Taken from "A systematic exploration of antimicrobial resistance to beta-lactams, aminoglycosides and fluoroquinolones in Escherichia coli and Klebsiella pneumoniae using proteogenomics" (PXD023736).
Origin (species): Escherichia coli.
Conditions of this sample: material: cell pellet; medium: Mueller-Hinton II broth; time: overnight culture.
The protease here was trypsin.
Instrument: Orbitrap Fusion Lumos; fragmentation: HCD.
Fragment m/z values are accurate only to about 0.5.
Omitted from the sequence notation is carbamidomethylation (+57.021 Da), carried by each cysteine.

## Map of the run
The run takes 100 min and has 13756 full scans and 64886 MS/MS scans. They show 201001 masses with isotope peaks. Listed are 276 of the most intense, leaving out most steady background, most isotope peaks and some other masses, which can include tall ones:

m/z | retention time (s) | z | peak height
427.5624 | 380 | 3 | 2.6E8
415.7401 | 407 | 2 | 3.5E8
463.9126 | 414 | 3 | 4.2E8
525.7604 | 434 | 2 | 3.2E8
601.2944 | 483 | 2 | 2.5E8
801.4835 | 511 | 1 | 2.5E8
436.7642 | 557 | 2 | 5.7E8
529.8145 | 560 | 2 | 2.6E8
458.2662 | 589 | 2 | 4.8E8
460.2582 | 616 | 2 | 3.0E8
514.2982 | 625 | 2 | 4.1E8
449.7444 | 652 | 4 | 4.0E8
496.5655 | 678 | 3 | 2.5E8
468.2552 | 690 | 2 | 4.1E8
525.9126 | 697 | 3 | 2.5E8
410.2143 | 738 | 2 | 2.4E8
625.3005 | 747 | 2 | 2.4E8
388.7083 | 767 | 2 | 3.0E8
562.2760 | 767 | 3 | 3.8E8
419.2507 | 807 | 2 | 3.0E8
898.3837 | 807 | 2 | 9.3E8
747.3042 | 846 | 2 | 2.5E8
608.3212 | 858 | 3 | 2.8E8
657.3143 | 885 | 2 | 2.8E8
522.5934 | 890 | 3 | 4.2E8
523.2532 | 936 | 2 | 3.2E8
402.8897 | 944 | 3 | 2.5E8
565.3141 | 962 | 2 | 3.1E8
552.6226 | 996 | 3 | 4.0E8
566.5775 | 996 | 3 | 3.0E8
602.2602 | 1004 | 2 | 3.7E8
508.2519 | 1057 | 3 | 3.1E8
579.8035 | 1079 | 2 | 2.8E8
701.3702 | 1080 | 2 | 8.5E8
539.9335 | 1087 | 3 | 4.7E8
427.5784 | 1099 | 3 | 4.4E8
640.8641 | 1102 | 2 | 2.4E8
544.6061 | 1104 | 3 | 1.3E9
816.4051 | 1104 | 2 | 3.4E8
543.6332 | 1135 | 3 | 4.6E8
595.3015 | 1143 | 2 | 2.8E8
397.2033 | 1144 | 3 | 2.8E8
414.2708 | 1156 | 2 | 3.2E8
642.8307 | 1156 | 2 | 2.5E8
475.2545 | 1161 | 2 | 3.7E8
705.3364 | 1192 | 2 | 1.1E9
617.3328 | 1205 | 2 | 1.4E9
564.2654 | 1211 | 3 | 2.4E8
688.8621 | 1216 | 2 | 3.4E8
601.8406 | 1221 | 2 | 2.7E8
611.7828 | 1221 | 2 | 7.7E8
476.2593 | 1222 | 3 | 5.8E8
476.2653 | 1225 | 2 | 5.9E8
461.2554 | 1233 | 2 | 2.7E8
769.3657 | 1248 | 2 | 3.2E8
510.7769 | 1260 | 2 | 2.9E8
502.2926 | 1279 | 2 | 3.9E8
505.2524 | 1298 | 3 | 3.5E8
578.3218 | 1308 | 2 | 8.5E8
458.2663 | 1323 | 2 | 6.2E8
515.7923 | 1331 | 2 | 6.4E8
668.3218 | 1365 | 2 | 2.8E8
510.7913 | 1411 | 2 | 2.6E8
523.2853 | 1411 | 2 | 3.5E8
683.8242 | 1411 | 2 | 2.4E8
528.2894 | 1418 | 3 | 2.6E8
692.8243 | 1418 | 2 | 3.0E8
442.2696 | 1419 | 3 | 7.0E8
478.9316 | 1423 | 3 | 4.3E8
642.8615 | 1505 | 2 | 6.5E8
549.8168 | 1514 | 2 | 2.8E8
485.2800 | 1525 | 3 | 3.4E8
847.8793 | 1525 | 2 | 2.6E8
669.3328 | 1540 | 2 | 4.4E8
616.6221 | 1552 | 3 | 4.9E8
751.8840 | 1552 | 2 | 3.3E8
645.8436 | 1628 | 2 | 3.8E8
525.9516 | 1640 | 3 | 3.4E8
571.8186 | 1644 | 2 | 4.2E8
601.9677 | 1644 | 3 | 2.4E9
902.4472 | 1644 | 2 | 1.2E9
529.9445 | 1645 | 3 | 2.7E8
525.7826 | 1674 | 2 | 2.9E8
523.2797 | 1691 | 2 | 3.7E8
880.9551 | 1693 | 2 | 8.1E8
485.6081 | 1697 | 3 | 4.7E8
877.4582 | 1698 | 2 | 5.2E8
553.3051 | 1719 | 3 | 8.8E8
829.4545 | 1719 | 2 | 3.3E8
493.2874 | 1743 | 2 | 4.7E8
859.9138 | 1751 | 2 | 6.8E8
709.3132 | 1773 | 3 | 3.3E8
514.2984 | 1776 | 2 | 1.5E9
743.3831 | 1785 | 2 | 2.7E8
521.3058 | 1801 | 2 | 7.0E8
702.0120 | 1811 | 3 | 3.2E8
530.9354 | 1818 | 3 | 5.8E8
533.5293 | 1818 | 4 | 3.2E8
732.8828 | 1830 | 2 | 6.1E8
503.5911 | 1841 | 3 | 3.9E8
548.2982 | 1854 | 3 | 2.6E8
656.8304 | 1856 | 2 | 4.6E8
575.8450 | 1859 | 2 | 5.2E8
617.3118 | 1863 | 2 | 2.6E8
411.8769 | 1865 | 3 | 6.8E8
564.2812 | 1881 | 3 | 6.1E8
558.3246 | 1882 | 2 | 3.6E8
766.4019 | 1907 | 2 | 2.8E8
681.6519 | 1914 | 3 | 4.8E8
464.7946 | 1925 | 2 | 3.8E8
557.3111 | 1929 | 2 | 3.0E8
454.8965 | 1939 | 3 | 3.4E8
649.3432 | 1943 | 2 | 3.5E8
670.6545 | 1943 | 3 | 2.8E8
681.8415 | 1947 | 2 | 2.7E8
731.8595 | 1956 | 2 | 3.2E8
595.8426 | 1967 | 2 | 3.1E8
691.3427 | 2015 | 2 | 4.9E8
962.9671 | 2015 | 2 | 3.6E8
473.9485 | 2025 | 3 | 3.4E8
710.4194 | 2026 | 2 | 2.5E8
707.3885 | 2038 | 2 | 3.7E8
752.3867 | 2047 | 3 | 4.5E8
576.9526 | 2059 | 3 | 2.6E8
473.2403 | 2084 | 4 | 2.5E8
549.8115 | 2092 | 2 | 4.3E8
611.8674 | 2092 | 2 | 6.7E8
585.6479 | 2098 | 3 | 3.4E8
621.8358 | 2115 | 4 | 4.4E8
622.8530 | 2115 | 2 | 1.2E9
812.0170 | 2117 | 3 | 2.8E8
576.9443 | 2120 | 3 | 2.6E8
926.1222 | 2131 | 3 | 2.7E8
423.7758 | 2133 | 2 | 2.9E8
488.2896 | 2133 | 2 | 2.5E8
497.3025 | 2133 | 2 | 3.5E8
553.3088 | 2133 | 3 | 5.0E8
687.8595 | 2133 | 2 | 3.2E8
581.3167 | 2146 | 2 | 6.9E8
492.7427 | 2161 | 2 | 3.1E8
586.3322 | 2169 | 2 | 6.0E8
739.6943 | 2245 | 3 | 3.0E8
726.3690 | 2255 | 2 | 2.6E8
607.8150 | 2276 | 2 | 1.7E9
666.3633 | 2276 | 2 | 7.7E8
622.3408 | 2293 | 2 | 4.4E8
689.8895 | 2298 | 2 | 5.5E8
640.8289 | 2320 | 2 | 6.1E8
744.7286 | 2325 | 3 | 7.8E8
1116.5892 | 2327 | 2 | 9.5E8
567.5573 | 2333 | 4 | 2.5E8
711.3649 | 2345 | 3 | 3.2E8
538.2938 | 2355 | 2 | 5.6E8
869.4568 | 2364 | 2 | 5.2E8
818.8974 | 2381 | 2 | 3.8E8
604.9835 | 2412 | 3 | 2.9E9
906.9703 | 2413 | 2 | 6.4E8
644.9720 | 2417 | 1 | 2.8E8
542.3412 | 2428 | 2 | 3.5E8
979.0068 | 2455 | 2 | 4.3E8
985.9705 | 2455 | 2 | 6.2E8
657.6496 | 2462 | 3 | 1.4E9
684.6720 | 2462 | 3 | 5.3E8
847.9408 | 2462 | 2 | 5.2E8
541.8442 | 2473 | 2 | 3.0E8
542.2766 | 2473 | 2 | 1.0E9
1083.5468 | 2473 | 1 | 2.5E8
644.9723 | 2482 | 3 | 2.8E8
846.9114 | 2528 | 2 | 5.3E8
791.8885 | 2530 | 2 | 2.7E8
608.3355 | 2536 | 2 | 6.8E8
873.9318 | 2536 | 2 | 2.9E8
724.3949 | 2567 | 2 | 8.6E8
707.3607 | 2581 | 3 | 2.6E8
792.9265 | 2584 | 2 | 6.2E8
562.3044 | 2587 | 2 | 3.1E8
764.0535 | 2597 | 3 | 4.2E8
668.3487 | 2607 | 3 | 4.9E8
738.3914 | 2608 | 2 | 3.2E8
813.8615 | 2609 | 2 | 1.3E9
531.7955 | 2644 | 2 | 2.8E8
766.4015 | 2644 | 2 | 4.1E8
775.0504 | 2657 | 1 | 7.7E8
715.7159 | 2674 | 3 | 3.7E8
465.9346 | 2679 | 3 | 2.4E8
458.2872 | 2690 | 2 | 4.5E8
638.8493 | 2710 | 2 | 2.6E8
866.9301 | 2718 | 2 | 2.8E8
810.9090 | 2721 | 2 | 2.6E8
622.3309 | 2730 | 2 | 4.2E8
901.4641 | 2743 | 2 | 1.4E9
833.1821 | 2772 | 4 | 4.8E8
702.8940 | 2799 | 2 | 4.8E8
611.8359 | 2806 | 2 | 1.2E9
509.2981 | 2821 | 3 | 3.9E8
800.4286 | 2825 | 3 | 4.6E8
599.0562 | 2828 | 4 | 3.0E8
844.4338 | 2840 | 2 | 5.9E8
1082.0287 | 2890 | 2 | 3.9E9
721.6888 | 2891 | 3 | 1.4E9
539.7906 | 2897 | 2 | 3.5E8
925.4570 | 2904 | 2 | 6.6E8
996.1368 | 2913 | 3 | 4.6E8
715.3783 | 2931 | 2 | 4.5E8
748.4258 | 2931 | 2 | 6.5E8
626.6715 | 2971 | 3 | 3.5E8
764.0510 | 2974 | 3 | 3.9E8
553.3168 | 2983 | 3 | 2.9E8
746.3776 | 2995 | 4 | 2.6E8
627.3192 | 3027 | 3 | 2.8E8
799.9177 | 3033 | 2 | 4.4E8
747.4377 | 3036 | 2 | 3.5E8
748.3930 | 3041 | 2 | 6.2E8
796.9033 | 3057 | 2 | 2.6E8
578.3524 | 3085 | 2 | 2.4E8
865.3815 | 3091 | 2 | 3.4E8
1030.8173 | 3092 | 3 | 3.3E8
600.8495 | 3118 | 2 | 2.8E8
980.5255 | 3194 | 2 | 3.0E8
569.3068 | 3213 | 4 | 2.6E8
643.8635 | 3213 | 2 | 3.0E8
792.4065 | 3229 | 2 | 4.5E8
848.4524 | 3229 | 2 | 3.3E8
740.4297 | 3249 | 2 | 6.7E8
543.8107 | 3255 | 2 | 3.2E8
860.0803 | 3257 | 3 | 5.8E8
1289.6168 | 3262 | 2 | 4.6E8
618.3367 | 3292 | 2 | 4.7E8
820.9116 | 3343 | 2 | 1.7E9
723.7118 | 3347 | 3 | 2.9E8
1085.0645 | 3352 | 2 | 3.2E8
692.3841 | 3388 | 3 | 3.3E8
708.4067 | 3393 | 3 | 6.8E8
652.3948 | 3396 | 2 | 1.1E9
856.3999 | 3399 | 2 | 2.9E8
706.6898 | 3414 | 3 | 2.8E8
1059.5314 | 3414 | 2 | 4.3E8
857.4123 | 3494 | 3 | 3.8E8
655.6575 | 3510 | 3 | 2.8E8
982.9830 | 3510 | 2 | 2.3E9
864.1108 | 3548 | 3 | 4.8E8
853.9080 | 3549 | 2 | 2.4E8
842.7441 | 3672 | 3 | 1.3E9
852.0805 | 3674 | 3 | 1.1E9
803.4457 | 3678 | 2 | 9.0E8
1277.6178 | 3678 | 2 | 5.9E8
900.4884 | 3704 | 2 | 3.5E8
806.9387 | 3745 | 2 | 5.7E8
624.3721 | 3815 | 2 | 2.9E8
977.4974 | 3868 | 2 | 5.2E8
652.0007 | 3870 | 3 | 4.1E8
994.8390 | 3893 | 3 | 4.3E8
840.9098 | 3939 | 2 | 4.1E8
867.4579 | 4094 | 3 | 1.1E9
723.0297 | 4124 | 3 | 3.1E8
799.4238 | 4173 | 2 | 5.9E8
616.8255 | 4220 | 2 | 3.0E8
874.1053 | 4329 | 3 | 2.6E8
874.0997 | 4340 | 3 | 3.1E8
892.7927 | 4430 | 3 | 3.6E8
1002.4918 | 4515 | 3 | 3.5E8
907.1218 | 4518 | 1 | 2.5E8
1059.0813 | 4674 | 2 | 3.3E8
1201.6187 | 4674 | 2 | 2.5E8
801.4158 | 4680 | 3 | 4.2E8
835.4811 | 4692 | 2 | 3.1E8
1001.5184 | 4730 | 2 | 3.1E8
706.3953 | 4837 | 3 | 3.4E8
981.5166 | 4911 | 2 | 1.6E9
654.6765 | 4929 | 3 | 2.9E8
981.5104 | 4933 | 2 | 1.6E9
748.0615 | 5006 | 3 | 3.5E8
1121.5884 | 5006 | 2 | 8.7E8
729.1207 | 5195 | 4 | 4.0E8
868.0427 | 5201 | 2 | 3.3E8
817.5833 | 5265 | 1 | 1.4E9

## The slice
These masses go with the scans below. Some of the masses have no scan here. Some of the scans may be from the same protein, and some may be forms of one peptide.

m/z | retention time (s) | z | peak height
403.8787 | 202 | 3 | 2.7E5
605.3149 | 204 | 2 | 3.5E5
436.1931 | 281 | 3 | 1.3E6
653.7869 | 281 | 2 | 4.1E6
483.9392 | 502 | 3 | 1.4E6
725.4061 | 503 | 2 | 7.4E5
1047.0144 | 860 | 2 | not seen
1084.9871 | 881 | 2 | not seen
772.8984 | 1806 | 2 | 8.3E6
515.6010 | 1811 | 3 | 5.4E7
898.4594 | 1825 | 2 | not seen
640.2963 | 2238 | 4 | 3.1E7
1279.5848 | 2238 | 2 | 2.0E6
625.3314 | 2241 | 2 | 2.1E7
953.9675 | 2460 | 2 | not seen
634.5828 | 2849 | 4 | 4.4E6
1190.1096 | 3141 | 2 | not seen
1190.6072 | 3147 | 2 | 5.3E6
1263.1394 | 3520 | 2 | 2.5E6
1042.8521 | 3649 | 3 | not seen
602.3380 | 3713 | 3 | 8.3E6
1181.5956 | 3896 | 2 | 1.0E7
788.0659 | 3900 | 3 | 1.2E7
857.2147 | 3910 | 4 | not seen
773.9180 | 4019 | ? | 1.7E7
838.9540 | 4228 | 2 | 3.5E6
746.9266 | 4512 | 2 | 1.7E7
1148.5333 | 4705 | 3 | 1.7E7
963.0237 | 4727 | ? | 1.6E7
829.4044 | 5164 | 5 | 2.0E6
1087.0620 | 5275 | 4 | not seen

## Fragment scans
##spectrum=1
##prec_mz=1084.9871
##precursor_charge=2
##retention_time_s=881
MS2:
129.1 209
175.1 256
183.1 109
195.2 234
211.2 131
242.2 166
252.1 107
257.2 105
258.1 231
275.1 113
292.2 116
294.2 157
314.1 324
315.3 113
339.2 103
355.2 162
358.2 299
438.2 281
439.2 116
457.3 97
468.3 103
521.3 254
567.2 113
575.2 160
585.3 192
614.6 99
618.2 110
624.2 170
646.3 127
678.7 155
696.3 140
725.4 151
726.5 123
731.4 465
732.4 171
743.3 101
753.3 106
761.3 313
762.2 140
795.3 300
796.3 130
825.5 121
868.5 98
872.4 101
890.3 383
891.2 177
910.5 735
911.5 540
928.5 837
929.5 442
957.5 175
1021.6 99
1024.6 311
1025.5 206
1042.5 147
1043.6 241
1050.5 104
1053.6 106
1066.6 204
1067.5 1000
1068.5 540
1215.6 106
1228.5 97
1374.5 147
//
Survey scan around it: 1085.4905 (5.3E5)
Peptide call: HGHNEADEPSATQPLM[Oxidation]YQK, probability 0.99
Protein: 2-oxoglutarate dehydrogenase E1 component (sucA, P0AFG5)
Matched peaks: 129.1 y1-H2O, 195.2 b2, 257.2 y2-H2O, 258.1 y2-NH3, 275.1 y2, 314.1 b3-H2O, 438.2 y3, 439.2 y3+i, 567.2 y4-H2O, 575.2 b5, 585.3 y4, 618.2 a6, 646.3 b6, 743.3 b7-H2O, 761.3 b7, 762.2 b7+i, 795.3 y6, 796.3 y6+i, 872.4 b8-H2O, 890.3 b8, 891.2 b8+i, 910.5 y16-H2O(2+), 1024.6 y8, 1025.5 y8+i, 1228.5 b12-H2O, 1374.5 b13

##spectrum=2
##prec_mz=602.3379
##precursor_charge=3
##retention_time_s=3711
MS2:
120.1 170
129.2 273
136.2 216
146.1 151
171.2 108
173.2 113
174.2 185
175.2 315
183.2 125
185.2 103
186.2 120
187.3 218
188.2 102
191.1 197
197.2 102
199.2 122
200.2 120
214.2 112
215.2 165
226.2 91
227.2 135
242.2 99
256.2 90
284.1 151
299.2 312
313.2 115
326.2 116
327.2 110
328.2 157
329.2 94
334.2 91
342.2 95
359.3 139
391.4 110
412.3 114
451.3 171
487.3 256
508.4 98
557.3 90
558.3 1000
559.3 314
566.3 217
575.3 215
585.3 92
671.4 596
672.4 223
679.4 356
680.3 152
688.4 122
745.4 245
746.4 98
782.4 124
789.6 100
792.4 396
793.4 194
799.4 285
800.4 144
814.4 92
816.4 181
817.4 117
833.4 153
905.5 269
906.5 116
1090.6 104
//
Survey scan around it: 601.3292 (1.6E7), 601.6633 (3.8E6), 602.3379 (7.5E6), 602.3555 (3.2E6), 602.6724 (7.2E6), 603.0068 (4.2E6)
Peptide call: KIFADLGAW[Trp->Kynurenin]QIAQLAR, probability 0.90
Protein: Acetyl-coenzyme A carboxylase carboxyl transferase subunit alpha (accA, P0ABD6)
Matched peaks: 120.1 Imm-F, 175.2 y1, 214.2 a2, 242.2 b2, 342.2 y3-NH3, 359.3 y3, 487.3 y4, 557.3 b5-H2O, 558.3 y5, 575.3 b5, 671.4 y6, 672.4 y6+i, 688.4 b6, 745.4 b7, 746.4 b7+i, 782.4 y14(2+) or y7-NH3, 799.4 y7, 800.4 y7+i, 816.4 b8, 817.4 b8+i

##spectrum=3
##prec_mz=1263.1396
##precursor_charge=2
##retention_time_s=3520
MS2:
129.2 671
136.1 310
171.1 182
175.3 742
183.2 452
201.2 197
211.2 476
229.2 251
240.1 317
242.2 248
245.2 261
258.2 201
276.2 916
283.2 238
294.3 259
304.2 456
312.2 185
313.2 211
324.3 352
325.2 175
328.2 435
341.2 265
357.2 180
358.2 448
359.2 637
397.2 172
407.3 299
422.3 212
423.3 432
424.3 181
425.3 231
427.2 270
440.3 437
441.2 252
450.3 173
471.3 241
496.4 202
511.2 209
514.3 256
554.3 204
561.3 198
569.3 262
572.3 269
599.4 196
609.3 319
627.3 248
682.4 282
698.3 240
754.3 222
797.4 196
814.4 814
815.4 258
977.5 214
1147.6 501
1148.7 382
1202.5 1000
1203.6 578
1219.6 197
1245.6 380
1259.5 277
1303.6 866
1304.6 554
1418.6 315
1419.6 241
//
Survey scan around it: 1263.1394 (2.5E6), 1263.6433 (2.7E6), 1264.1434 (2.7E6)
Peptide call: FKM[Oxidation]PIITFIDTPGAYPGVGAEER, probability 0.90
Protein: Acetyl-coenzyme A carboxylase carboxyl transferase subunit alpha (accA, P0ABD6)
Matched peaks: 136.1 Imm-Y, 175.3 y1, 258.2 b2-H2O, 276.2 b2, 304.2 y2, 423.3 b3, 561.3 y5, 797.4 y8-NH3, 814.4 y8, 815.4 y8+i, 977.5 y9 or b8-NH3, 1202.5 y12, 1203.6 y12+i, 1303.6 y13, 1304.6 y13+i, 1418.6 y14, 1419.6 y14+i

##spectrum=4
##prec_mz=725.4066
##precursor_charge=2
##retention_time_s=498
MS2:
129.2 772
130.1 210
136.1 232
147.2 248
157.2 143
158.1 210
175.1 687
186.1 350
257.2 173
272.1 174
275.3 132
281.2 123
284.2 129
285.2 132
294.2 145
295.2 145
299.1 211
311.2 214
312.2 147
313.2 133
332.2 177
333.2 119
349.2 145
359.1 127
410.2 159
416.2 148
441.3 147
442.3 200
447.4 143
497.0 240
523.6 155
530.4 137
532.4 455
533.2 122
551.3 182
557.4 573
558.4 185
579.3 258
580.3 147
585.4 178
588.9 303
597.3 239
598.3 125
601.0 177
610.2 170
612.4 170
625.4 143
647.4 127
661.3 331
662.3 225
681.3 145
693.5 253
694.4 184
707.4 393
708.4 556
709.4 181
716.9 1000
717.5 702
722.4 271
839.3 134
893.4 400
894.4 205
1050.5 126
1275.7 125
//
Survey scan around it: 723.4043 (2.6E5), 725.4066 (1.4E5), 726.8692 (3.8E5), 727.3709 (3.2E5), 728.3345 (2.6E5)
Peptide call: RKNNQHDVAIVR, probability 0.99
Protein: 2-oxoglutarate dehydrogenase E1 component (sucA, P0AFG5)
Matched peaks: 129.2 a1, 157.2 y1-H2O, 158.1 y1-NH3, 175.1 y1, 257.2 a2, 285.2 b2, 441.3 y4-NH3, 447.4 b7(2+), 497.0 b8(2+), 532.4 b9(2+), 557.4 y5, 558.4 y5+i, 588.9 b10(2+), 647.4 y11(2+), 716.9 precursor-H2O(2+), 893.4 b7, 894.4 b7+i, 1275.7 b11

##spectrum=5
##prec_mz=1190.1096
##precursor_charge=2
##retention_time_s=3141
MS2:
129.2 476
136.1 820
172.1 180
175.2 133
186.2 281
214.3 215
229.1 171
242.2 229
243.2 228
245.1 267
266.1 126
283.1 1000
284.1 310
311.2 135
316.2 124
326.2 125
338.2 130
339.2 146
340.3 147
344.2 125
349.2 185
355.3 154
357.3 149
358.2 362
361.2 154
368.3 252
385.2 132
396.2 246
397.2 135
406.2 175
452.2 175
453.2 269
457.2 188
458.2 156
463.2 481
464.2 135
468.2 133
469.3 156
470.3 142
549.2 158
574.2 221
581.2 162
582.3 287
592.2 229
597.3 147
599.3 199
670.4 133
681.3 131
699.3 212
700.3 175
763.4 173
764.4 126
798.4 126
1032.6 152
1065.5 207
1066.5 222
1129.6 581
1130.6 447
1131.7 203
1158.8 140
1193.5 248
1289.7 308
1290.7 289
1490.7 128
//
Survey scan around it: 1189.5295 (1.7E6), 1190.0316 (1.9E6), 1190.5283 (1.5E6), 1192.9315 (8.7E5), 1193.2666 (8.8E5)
Peptide call: QLLDEVQSICPPHVTIM[Oxidation]QVR, probability 0.90
Protein: UTP--glucose-1-phosphate uridylyltransferase (galU, P0AEP5)
Matched peaks: 175.2 y1, 214.3 a2, 242.2 b2, 338.2 b3-NH3, 355.3 b3, 385.2 y3-NH3, 452.2 b4-H2O, 453.2 b4-NH3, 549.2 y4, 581.2 b5-H2O, 582.3 b5-NH3, 597.3 y10(2+), 599.3 b5, 670.4 a6, 681.3 b6-NH3, 763.4 y6, 798.4 a7, 1193.5 y10

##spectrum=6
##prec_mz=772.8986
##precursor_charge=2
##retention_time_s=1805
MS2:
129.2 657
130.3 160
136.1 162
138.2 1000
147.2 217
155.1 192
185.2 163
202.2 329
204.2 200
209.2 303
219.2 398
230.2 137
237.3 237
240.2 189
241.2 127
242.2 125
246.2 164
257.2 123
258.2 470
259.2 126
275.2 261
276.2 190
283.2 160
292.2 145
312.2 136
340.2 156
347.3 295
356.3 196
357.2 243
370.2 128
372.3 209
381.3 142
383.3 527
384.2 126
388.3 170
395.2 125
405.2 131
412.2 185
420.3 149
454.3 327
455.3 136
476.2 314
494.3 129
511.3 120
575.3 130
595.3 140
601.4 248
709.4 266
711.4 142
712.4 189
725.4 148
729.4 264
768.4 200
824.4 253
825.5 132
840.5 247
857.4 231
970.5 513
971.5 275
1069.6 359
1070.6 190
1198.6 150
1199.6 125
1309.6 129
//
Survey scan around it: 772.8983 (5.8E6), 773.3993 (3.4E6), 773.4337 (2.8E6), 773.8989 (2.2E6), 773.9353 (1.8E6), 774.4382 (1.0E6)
Peptide call: AM[Oxidation]QEVLQQFAHVK, probability 0.99
Protein: 2-oxoglutarate dehydrogenase E1 component (sucA, P0AFG5)
Matched peaks: 129.2 y1-H2O, 147.2 y1, 219.2 b2, 246.2 y2, 347.3 b3, 383.3 y3, 384.2 y3+i, 454.3 y4, 455.3 y4+i, 476.2 b4, 575.3 b5, 601.4 y5, 712.4 y6-NH3, 729.4 y6, 840.5 y7-NH3, 857.4 y7, 970.5 y8, 971.5 y8+i, 1069.6 y9, 1070.6 y9+i, 1198.6 y10, 1199.6 y10+i

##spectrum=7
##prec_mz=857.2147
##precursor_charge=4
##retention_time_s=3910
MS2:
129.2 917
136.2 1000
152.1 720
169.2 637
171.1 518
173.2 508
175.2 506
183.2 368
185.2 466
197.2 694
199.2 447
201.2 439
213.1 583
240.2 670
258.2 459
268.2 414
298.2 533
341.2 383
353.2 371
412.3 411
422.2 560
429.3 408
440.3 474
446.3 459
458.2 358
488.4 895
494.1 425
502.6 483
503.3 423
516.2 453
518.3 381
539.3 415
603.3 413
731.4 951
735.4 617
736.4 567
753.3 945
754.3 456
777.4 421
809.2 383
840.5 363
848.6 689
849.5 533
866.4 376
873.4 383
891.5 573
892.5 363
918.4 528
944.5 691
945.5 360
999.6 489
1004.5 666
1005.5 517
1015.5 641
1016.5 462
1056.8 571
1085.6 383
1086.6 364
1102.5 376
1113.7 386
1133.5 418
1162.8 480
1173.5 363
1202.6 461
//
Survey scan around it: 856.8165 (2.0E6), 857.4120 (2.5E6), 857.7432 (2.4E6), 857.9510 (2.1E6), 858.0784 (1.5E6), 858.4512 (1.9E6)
Peptide call: unknown

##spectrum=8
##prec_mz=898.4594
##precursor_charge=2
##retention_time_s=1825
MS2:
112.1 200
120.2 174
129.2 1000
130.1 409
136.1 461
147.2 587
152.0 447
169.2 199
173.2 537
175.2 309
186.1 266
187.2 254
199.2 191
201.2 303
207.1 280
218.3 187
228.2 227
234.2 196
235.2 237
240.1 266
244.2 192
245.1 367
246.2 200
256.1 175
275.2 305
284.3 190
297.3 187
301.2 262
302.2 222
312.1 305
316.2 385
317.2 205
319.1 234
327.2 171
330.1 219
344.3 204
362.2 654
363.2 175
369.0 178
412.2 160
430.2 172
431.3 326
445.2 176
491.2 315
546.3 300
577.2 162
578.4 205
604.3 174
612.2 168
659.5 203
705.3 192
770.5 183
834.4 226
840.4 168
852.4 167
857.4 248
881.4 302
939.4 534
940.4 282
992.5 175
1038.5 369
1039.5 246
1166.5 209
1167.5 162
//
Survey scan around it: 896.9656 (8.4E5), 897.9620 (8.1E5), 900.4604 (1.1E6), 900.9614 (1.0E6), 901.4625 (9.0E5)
Peptide call: SLDEGQKVSFTIESGAK, probability 0.99
Protein: Cold shock protein CspA (cspA, P0A9Y1)
Matched peaks: 120.2 Imm-F, 129.2 y1-H2O, 147.2 y1, 173.2 a2, 201.2 b2, 218.3 y2, 275.2 y3, 316.2 b3, 362.2 y4, 363.2 y4+i, 445.2 b4, 491.2 y5, 546.3 b10(2+), 604.3 y6, 612.2 b6-H2O, 705.3 y7, 834.4 y8-H2O, 840.4 b8-NH3, 852.4 y8, 857.4 b8, 939.4 y9, 940.4 y9+i, 1038.5 y10, 1039.5 y10+i, 1166.5 y11, 1167.5 y11+i

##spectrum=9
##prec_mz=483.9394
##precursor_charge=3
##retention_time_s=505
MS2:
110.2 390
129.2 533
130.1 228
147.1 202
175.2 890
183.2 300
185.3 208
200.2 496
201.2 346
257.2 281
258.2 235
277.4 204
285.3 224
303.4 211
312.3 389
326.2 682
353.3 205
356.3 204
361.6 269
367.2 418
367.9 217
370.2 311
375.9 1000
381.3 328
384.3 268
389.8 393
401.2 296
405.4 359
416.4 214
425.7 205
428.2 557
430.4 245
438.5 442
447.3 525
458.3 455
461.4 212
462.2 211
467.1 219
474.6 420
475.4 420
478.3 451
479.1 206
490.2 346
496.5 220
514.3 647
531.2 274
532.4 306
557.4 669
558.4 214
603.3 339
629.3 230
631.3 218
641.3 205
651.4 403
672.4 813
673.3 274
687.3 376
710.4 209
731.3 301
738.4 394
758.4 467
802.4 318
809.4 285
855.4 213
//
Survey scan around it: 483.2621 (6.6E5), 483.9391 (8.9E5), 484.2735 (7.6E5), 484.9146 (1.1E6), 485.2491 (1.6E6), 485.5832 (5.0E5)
Same neutral mass as scan 4, in a different charge state and at about the same time. Recurring here: scan 4's b2, b7(2+), b9(2+), y1 and y5.
Peptide call: RKNNQHDVAIVR, probability 0.99
Protein: 2-oxoglutarate dehydrogenase E1 component (sucA, P0AFG5)
Matched peaks: 110.2 Imm-H, 129.2 a1, 175.2 y1, 200.2 b3(2+), 285.3 b2, 389.8 b6(2+), 405.4 y7(2+), 447.3 b7(2+), 458.3 y4, 532.4 b9(2+), 557.4 y5, 558.4 y5+i, 641.3 b5, 672.4 y6, 673.3 y6+i, 809.4 y7

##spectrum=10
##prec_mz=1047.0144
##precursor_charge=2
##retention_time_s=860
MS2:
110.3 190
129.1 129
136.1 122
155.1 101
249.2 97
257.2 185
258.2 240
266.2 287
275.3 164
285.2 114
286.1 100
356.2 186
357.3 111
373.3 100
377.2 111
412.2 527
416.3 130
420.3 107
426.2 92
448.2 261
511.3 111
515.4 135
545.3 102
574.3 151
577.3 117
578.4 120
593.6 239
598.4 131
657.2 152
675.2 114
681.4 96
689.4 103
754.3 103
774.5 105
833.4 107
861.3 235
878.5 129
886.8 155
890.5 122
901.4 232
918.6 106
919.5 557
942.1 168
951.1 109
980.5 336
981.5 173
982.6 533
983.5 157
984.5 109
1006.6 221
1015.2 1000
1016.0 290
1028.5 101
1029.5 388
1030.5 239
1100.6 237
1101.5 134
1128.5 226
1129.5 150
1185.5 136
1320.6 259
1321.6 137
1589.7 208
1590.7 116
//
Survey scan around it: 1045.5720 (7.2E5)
Peptide call: YAGRPASASPAVGYM[Oxidation]SVHQK, probability 0.99
Protein: 2-oxoglutarate dehydrogenase E1 component (sucA, P0AFG5)
Matched peaks: 129.1 y1-H2O, 257.2 y2-H2O, 258.2 y2-NH3, 275.3 y2, 412.2 y3, 420.3 a4, 448.2 b4, 511.3 y4, 515.4 b11(2+), 545.3 b5, 598.4 y5, 774.5 b8, 833.4 a9, 861.3 b9, 890.5 y7-H2O, 1029.5 b11, 1030.5 b11+i, 1100.6 a12, 1128.5 b12, 1129.5 b12+i, 1185.5 b13

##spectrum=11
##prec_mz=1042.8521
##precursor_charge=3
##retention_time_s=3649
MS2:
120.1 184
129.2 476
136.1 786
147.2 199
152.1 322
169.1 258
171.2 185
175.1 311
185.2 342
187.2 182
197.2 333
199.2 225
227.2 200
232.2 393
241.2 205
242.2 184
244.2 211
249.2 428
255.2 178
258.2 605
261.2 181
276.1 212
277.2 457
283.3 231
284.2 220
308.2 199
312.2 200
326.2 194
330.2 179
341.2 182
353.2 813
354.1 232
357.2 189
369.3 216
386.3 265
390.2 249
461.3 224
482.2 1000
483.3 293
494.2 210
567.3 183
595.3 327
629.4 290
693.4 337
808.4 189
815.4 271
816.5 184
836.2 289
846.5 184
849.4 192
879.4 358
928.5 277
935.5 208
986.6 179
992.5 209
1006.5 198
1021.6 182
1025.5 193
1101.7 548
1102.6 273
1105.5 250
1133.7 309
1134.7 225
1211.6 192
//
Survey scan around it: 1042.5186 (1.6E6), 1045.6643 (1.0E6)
Peptide call: YILAVEGNPPLGEQGM[Oxidation]FCISSGRPFIEK at M+1, probability 0.75
Protein: Hydrogenase-1 small chain (hyaA, P69739), if the peptide is right
Matched peaks: 120.1 Imm-F, 129.2 y1-H2O, 136.1 Imm-Y, 147.2 y1, 249.2 a2, 276.1 y2, 277.2 b2, 390.2 b3, 461.3 b4, 567.3 y10(2+), 846.5 y7, 1133.7 y10, 1134.7 y10+i

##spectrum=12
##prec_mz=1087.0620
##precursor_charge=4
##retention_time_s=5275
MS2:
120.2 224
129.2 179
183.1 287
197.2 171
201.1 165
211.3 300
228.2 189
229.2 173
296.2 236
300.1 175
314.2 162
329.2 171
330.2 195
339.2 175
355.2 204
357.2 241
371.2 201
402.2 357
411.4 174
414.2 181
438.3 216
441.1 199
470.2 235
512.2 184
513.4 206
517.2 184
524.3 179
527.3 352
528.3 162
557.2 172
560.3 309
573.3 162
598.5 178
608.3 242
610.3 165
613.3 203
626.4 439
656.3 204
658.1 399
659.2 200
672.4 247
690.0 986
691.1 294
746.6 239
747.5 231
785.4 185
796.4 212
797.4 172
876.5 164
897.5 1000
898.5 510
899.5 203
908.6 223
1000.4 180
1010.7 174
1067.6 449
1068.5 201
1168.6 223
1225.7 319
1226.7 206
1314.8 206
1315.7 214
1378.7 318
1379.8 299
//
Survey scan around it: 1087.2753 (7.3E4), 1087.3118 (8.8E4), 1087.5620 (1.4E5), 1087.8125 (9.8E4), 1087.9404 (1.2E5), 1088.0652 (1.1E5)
Peptide call: no reliable match

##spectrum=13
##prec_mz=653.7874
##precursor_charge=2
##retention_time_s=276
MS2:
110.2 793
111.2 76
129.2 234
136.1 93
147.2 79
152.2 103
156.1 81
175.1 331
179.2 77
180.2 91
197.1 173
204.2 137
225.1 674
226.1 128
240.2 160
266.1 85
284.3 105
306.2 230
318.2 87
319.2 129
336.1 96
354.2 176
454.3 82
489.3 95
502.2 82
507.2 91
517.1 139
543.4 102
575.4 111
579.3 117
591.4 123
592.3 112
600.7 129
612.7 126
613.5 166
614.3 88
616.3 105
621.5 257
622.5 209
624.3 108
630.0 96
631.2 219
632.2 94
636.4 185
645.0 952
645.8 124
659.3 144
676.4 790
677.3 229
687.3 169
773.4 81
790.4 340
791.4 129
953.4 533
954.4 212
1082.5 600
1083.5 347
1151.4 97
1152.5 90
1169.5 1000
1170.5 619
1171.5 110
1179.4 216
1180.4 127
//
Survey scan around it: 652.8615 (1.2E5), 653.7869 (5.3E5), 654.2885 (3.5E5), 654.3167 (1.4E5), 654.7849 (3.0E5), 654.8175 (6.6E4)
Peptide call: HSEYNPSSTER, probability 0.99
Protein: Quercetin 2,3-dioxygenase (yhhW, P58116)
Matched peaks: 136.1 Imm-Y, 175.1 y1, 197.1 a2, 225.1 b2, 336.1 b3-H2O, 354.2 b3, 489.3 a4, 517.1 b4, 579.3 y5, 631.2 b5, 632.2 b5+i, 645.0 precursor-H2O(2+), 659.3 y6-NH3, 676.4 y6, 677.3 y6+i, 790.4 y7, 791.4 y7+i, 953.4 y8, 954.4 y8+i, 1082.5 y9, 1083.5 y9+i, 1169.5 y10, 1170.5 y10+i

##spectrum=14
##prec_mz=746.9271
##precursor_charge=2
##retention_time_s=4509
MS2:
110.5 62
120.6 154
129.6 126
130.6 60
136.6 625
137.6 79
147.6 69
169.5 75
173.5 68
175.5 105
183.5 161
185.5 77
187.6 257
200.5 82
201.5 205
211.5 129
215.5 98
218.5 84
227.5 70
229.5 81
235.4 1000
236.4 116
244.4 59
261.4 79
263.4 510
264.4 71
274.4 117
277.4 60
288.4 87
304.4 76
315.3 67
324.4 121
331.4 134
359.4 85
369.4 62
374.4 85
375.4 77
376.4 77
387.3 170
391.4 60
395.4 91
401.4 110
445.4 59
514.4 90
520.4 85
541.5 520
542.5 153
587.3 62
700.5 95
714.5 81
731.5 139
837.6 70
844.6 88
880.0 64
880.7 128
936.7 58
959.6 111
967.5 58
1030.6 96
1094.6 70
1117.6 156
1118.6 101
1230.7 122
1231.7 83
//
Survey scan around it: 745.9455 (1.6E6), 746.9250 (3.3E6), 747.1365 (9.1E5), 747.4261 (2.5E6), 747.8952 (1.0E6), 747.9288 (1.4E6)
Peptide call: YVLSADIW[Trp->Kynurenin]PLLAK, probability 0.90
Protein: UTP--glucose-1-phosphate uridylyltransferase (galU, P0AEP5)
Matched peaks: 235.4 a2, 263.4 b2, 331.4 y3, 376.4 b3, 445.4 b4-H2O, 541.5 y5, 542.5 y5+i, 714.5 y6-NH3, 731.5 y6, 844.6 y7, 959.6 y8, 1030.6 y9, 1117.6 y10, 1118.6 y10+i, 1230.7 y11, 1231.7 y11+i

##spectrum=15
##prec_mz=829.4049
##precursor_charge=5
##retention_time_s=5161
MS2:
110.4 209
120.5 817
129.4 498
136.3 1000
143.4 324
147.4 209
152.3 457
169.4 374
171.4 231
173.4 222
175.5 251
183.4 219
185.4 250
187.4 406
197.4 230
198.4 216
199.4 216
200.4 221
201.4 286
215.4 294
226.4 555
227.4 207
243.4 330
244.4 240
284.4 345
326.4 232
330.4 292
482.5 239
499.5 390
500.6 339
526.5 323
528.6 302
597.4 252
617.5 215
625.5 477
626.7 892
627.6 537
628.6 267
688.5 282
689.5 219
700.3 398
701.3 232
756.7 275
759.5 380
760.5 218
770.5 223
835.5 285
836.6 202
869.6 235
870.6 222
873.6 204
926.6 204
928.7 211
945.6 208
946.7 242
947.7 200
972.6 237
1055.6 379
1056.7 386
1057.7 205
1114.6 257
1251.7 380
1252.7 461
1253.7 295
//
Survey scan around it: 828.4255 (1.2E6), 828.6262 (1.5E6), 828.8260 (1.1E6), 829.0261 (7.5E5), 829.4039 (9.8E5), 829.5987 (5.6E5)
Peptide call: EVCHVPLIASGGAGTM[Oxidation]EHFLEAFRDADVDGALAASVFHK at M+2, probability 0.90
Protein: Imidazole glycerol phosphate synthase subunit HisF (hisF, P60665)
Matched peaks: 110.4 Imm-H, 120.5 Imm-F, 129.4 y1-H2O, 147.4 y1, 201.4 a2, 284.4 y2, 526.5 b4, 597.4 a5, 617.5 y5, 625.5 b5, 688.5 y6, 759.5 y7, 760.5 y7+i, 835.5 b7

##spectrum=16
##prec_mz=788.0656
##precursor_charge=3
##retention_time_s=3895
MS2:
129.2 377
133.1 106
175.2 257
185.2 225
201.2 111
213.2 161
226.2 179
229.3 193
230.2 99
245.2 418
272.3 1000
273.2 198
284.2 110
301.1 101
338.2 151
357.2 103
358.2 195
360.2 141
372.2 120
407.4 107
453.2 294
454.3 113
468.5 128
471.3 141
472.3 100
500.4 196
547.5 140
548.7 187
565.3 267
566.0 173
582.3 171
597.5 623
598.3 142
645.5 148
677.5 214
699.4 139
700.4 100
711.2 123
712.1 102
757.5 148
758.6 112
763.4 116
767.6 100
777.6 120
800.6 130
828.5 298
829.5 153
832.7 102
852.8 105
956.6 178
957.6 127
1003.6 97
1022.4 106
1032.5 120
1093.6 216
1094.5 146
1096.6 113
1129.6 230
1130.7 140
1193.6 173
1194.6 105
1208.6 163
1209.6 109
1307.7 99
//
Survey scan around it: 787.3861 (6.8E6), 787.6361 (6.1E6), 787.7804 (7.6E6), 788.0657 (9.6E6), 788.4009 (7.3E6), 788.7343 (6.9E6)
Compared with scan 5, the neutral mass is about 17.03 Da lighter. Shared peaks include scan 5's y1, y6, y10 and y10(2+). Shifted by that mass: that scan's b3 to 338.2, b5 to 582.3.
Peptide call: [Gln->pyro-Glu]-QLLDEVQSICPPHVTIM[Oxidation]QVR, probability 0.99
Protein: UTP--glucose-1-phosphate uridylyltransferase (galU, P0AEP5)
Matched peaks: 175.2 y1, 338.2 b3, 453.2 b4, 454.3 b4+i, 500.4 y8(2+), 565.3 b5-NH3, 582.3 b5, 597.5 y10(2+), 677.5 y11(2+), 763.4 y6, 777.6 y13(2+), 800.6 b14(2+), 1096.6 y9, 1193.6 y10, 1194.6 y10+i

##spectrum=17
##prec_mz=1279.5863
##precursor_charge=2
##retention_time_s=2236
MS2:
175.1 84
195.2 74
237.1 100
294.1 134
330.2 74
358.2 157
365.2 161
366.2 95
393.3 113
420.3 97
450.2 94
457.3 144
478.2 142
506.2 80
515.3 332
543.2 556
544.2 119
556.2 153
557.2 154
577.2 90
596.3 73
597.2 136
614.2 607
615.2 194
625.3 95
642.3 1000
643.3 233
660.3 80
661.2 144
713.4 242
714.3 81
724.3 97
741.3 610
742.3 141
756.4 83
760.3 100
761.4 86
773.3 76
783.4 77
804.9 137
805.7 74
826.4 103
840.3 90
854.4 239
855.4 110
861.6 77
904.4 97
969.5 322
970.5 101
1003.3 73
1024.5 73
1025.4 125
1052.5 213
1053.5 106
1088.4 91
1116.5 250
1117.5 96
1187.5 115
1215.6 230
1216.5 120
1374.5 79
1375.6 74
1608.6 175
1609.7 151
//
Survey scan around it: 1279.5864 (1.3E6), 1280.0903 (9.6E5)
Peptide call: M[Oxidation]CGLVM[Oxidation]LLPHGYEGQGPEHSSAR, probability 0.90
Protein: 2-oxoglutarate dehydrogenase E1 component (sucA, P0AFG5)
Matched peaks: 175.1 y1, 365.2 b3, 420.3 y4, 450.2 a4, 478.2 b4, 557.2 y5, 577.2 b5, 724.3 b6, 756.4 y14(2+), 783.4 y7, 804.9 y15(2+), 840.3 y8, 861.6 y16(2+), 1025.4 y10, 1374.5 y13, 1375.6 y13+i, 1608.6 y15, 1609.7 y15+i

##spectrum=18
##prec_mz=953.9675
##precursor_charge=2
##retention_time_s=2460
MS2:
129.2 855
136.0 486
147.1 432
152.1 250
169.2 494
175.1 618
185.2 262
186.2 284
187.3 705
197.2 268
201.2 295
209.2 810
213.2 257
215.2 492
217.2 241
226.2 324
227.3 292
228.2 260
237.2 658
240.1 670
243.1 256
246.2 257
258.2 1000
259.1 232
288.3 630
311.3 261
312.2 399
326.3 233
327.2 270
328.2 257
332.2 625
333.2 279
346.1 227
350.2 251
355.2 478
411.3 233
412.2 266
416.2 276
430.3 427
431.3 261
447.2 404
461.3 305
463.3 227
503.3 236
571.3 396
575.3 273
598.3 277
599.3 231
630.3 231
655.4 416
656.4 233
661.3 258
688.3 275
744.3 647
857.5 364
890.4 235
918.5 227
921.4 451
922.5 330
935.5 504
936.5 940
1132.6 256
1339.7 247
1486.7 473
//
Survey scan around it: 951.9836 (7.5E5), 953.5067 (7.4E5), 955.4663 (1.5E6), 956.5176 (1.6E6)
Peptide call: EQVPAGEFQIM[Oxidation]SAGTGIR, probability 0.85; alternatively TLAEGQNVEFEIQDGQK at M+1, probability 0.05
Protein: Quercetin 2,3-dioxygenase (yhhW, P58116)
Matched peaks (top candidate): 175.1 y1, 240.1 b2-H2O, 258.2 b2, 288.3 y2, 327.2 y3-H2O, 461.3 y9(2+), 503.3 y5, 661.3 y7, 921.4 y9, 922.5 y9+i

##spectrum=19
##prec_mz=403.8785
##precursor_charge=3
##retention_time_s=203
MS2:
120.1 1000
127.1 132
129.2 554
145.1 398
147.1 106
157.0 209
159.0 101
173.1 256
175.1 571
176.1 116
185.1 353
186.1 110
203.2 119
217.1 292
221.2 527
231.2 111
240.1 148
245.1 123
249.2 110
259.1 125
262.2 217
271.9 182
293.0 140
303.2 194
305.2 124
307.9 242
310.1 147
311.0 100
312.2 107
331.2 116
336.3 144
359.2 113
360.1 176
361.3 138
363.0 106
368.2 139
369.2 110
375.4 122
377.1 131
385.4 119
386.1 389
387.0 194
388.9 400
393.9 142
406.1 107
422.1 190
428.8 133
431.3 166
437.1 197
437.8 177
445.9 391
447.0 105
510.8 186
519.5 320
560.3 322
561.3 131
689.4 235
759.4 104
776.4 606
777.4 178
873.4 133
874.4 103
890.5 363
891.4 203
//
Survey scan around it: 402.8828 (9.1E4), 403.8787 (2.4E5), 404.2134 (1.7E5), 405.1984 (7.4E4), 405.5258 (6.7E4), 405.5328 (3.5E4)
Peptide call: ATFNSEEKKR, probability 0.99
Protein: 2-oxoglutarate dehydrogenase E1 component (sucA, P0AFG5)
Matched peaks: 120.1 Imm-F, 145.1 a2, 173.1 b2, 175.1 y1, 303.2 y2, 388.9 y6(2+), 431.3 y3, 445.9 y7(2+), 519.5 y8(2+), 560.3 y4, 561.3 y4+i, 689.4 y5, 776.4 y6, 777.4 y6+i, 890.5 y7, 891.4 y7+i

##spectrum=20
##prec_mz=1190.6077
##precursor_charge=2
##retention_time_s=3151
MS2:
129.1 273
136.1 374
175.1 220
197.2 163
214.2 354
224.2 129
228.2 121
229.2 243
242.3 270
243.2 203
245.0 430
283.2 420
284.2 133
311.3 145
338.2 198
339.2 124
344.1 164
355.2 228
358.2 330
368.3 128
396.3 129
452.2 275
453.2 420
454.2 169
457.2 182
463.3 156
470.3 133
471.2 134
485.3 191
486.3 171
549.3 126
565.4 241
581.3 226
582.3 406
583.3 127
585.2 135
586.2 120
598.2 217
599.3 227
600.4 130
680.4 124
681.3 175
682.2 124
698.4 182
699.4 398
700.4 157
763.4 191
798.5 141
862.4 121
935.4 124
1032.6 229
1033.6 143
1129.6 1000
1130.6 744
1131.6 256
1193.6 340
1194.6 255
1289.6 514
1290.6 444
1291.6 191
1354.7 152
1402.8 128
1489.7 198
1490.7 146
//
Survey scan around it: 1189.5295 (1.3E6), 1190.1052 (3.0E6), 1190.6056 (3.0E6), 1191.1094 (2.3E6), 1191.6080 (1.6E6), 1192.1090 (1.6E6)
Peptide call: QLLDEVQSICPPHVTIM[Oxidation]QVR at M+1, probability 0.90; alternatively QLLDEVQ[Deamidated]SICPPHVTIM[Oxidation]QVR, probability 0.10
Protein: UTP--glucose-1-phosphate uridylyltransferase (galU, P0AEP5)
Matched peaks (top candidate): 175.1 y1, 214.2 a2, 224.2 b2-H2O, 242.3 b2, 338.2 b3-NH3, 355.2 b3, 452.2 b4-H2O, 453.2 b4-NH3, 454.2 b4-NH3+i, 470.3 b4, 549.3 y4, 581.3 b5-H2O, 582.3 b5-NH3, 583.3 b5-NH3+i, 599.3 b5, 680.4 b6-H2O, 681.3 b6-NH3, 698.4 b6, 763.4 y6, 798.5 a7, 862.4 y7, 1193.6 y10, 1194.6 y10+i, 1489.7 a13

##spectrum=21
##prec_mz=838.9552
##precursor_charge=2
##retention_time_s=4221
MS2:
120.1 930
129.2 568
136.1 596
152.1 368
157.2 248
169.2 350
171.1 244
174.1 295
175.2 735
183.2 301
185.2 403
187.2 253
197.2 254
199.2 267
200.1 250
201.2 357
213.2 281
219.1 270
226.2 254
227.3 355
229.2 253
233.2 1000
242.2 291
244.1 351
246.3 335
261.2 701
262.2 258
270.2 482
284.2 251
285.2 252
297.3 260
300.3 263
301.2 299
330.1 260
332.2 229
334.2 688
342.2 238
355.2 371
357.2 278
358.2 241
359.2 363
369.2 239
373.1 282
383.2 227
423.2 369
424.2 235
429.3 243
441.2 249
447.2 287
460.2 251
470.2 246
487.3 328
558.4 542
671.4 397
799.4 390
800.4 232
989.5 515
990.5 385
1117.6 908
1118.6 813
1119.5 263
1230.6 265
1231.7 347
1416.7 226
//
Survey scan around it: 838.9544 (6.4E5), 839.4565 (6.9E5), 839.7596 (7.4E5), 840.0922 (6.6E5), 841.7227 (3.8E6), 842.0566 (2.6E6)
Against scan 2, this peptide measures about 128.10 Da lighter. Shared peaks include scan 2's y1, y3, y4, y5, y6 and y7. Moved by the same mass: that scan's b5 to 447.2 (b4 here).
Peptide call: IFADLGAW[Trp->Kynurenin]QIAQLAR, probability 0.90
Protein: Acetyl-coenzyme A carboxylase carboxyl transferase subunit alpha (accA, P0ABD6)
Matched peaks: 120.1 Imm-F, 157.2 y1-H2O, 175.2 y1, 229.2 y2-NH3, 233.2 a2, 246.3 y2, 261.2 b2, 332.2 b3, 342.2 y3-NH3, 359.2 y3, 429.3 b4-H2O, 447.2 b4, 470.2 y4-NH3, 487.3 y4, 558.4 y5, 671.4 y6, 799.4 y7, 800.4 y7+i, 989.5 y8, 990.5 y8+i, 1117.6 y10, 1118.6 y10+i, 1230.6 y11, 1416.7 y13

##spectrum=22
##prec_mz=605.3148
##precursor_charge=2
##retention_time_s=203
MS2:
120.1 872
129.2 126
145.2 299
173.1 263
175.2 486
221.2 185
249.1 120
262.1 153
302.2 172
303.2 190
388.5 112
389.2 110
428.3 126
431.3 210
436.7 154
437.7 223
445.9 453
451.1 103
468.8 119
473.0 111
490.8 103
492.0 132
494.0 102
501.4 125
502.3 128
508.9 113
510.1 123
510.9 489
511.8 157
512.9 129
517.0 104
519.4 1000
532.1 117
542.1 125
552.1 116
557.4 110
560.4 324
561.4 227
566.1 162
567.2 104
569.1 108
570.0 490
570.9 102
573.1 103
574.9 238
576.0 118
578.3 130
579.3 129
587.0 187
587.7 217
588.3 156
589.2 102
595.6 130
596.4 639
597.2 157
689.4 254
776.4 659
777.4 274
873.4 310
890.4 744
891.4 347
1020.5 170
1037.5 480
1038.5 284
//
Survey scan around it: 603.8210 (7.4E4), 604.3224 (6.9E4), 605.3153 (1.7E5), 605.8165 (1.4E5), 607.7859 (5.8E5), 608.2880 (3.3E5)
Same neutral mass as scan 19, at another charge and at about the same time. Recurring here: that scan's y2, y3, y4, y5, y6, y7, y7(2+) and y8(2+).
Peptide call: ATFNSEEKKR, probability 0.99
Protein: 2-oxoglutarate dehydrogenase E1 component (sucA, P0AFG5)
Matched peaks: 120.1 Imm-F, 173.1 b2, 175.2 y1, 302.2 b3-H2O, 303.2 y2, 431.3 y3, 445.9 y7(2+), 519.4 y8(2+), 560.4 y4, 570.0 y9(2+), 596.4 precursor-H2O(2+), 689.4 y5, 776.4 y6, 777.4 y6+i, 873.4 y7-NH3, 890.4 y7, 891.4 y7+i, 1020.5 y8-NH3, 1037.5 y8, 1038.5 y8+i

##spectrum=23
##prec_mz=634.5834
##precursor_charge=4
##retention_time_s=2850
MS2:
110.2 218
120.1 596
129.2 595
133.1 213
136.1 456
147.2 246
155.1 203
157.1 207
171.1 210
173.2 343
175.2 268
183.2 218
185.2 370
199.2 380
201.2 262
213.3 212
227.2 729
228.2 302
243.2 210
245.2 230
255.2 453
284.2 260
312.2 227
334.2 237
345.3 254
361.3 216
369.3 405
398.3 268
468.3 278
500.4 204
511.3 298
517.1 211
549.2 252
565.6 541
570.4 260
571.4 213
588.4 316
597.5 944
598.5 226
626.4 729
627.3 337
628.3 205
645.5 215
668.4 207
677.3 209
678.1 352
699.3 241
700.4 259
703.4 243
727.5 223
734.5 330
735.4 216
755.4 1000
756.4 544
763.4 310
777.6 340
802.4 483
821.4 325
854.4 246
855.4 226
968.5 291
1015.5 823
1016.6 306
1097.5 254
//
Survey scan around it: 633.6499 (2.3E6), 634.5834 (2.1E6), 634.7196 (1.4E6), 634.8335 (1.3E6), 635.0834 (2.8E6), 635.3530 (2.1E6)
Relative to scan 5, this peptide measures about 156.10 Da heavier. The peaks in common include that scan's y1, y4, y6 and y10(2+). Shifted by that mass: that scan's b2 to 398.3 (b3 here), b3 to 511.3 (b4 here), b5 to 755.4 (b6 here).
Peptide call: RQLLDEVQSICPPHVTIM[Oxidation]QVR, probability 0.99
Protein: UTP--glucose-1-phosphate uridylyltransferase (galU, P0AEP5)
Matched peaks: 110.2 Imm-H, 157.1 y1-H2O, 175.2 y1, 398.3 b3, 500.4 y8(2+), 511.3 b4, 549.2 y4, 597.5 y10(2+), 626.4 b5, 627.3 b5+i, 677.3 y11(2+), 755.4 b6, 756.4 b6+i, 763.4 y6, 777.6 y13(2+), 854.4 b7

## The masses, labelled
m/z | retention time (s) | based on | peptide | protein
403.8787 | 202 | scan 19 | ATFNSEEKKR | sucA
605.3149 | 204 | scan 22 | ATFNSEEKKR | sucA
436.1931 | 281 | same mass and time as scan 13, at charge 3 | HSEYNPSSTER | yhhW
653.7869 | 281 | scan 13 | HSEYNPSSTER | yhhW
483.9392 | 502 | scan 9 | RKNNQHDVAIVR | sucA
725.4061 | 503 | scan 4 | RKNNQHDVAIVR | sucA
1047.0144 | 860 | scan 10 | YAGRPASASPAVGYM[Oxidation]SVHQK | sucA
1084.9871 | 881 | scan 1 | HGHNEADEPSATQPLM[Oxidation]YQK | sucA
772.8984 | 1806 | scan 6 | AM[Oxidation]QEVLQQFAHVK | sucA
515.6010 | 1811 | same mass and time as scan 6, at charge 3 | AM[Oxidation]QEVLQQFAHVK | sucA
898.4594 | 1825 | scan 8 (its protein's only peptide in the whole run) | SLDEGQKVSFTIESGAK | cspA (rests on one peptide)
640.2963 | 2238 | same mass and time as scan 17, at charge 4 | M[Oxidation]CGLVM[Oxidation]LLPHGYEGQGPEHSSAR | sucA
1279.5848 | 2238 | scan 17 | M[Oxidation]CGLVM[Oxidation]LLPHGYEGQGPEHSSAR | sucA
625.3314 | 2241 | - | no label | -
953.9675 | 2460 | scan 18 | EQVPAGEFQIM[Oxidation]SAGTGIR | yhhW
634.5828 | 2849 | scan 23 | RQLLDEVQSICPPHVTIM[Oxidation]QVR | galU
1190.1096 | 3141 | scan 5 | QLLDEVQSICPPHVTIM[Oxidation]QVR | galU
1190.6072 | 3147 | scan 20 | QLLDEVQSICPPHVTIM[Oxidation]QVR at M+1 | galU
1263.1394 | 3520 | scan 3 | FKM[Oxidation]PIITFIDTPGAYPGVGAEER | accA
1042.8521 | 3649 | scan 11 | YILAVEGNPPLGEQGM[Oxidation]FCISSGRPFIEK at M+1 (uncertain) | hyaA, if the peptide is right
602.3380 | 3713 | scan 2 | KIFADLGAW[Trp->Kynurenin]QIAQLAR | accA
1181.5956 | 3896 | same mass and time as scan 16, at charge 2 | [Gln->pyro-Glu]-QLLDEVQSICPPHVTIM[Oxidation]QVR | galU
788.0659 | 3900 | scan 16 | [Gln->pyro-Glu]-QLLDEVQSICPPHVTIM[Oxidation]QVR | galU
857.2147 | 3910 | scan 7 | no label | -
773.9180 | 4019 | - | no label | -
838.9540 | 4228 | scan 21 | IFADLGAW[Trp->Kynurenin]QIAQLAR | accA
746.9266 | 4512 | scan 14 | YVLSADIW[Trp->Kynurenin]PLLAK | galU
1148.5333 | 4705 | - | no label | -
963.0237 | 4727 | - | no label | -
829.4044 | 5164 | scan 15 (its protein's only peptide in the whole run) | EVCHVPLIASGGAGTM[Oxidation]EHFLEAFRDADVDGALAASVFHK at M+2 | hisF (rests on one peptide)
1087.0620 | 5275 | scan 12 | no label | -

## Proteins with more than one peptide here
- Scans 1, 4, 6, 9, 10, 17, 19 and 22: 6 peptides of 2-oxoglutarate dehydrogenase E1 component (sucA, P0AFG5). These scans cover residues 193-202, 458-476, 711-733, 833-844, 855-867 and 901-920 of its 933 residues.
- Scans 2, 3 and 21: 3 peptides of Acetyl-coenzyme A carboxylase carboxyl transferase subunit alpha (accA, P0ABD6). These scans cover residues 53-68 and 153-175 of its 319 residues.
- Scans 5, 14, 16, 20 and 23: 3 peptides of UTP--glucose-1-phosphate uridylyltransferase (galU, P0AEP5). These scans cover residues 88-108 and 218-230 of its 302 residues.
- Scans 13 and 18: 2 peptides of Quercetin 2,3-dioxygenase (yhhW, P58116). These scans cover residues 83-111 of its 231 residues.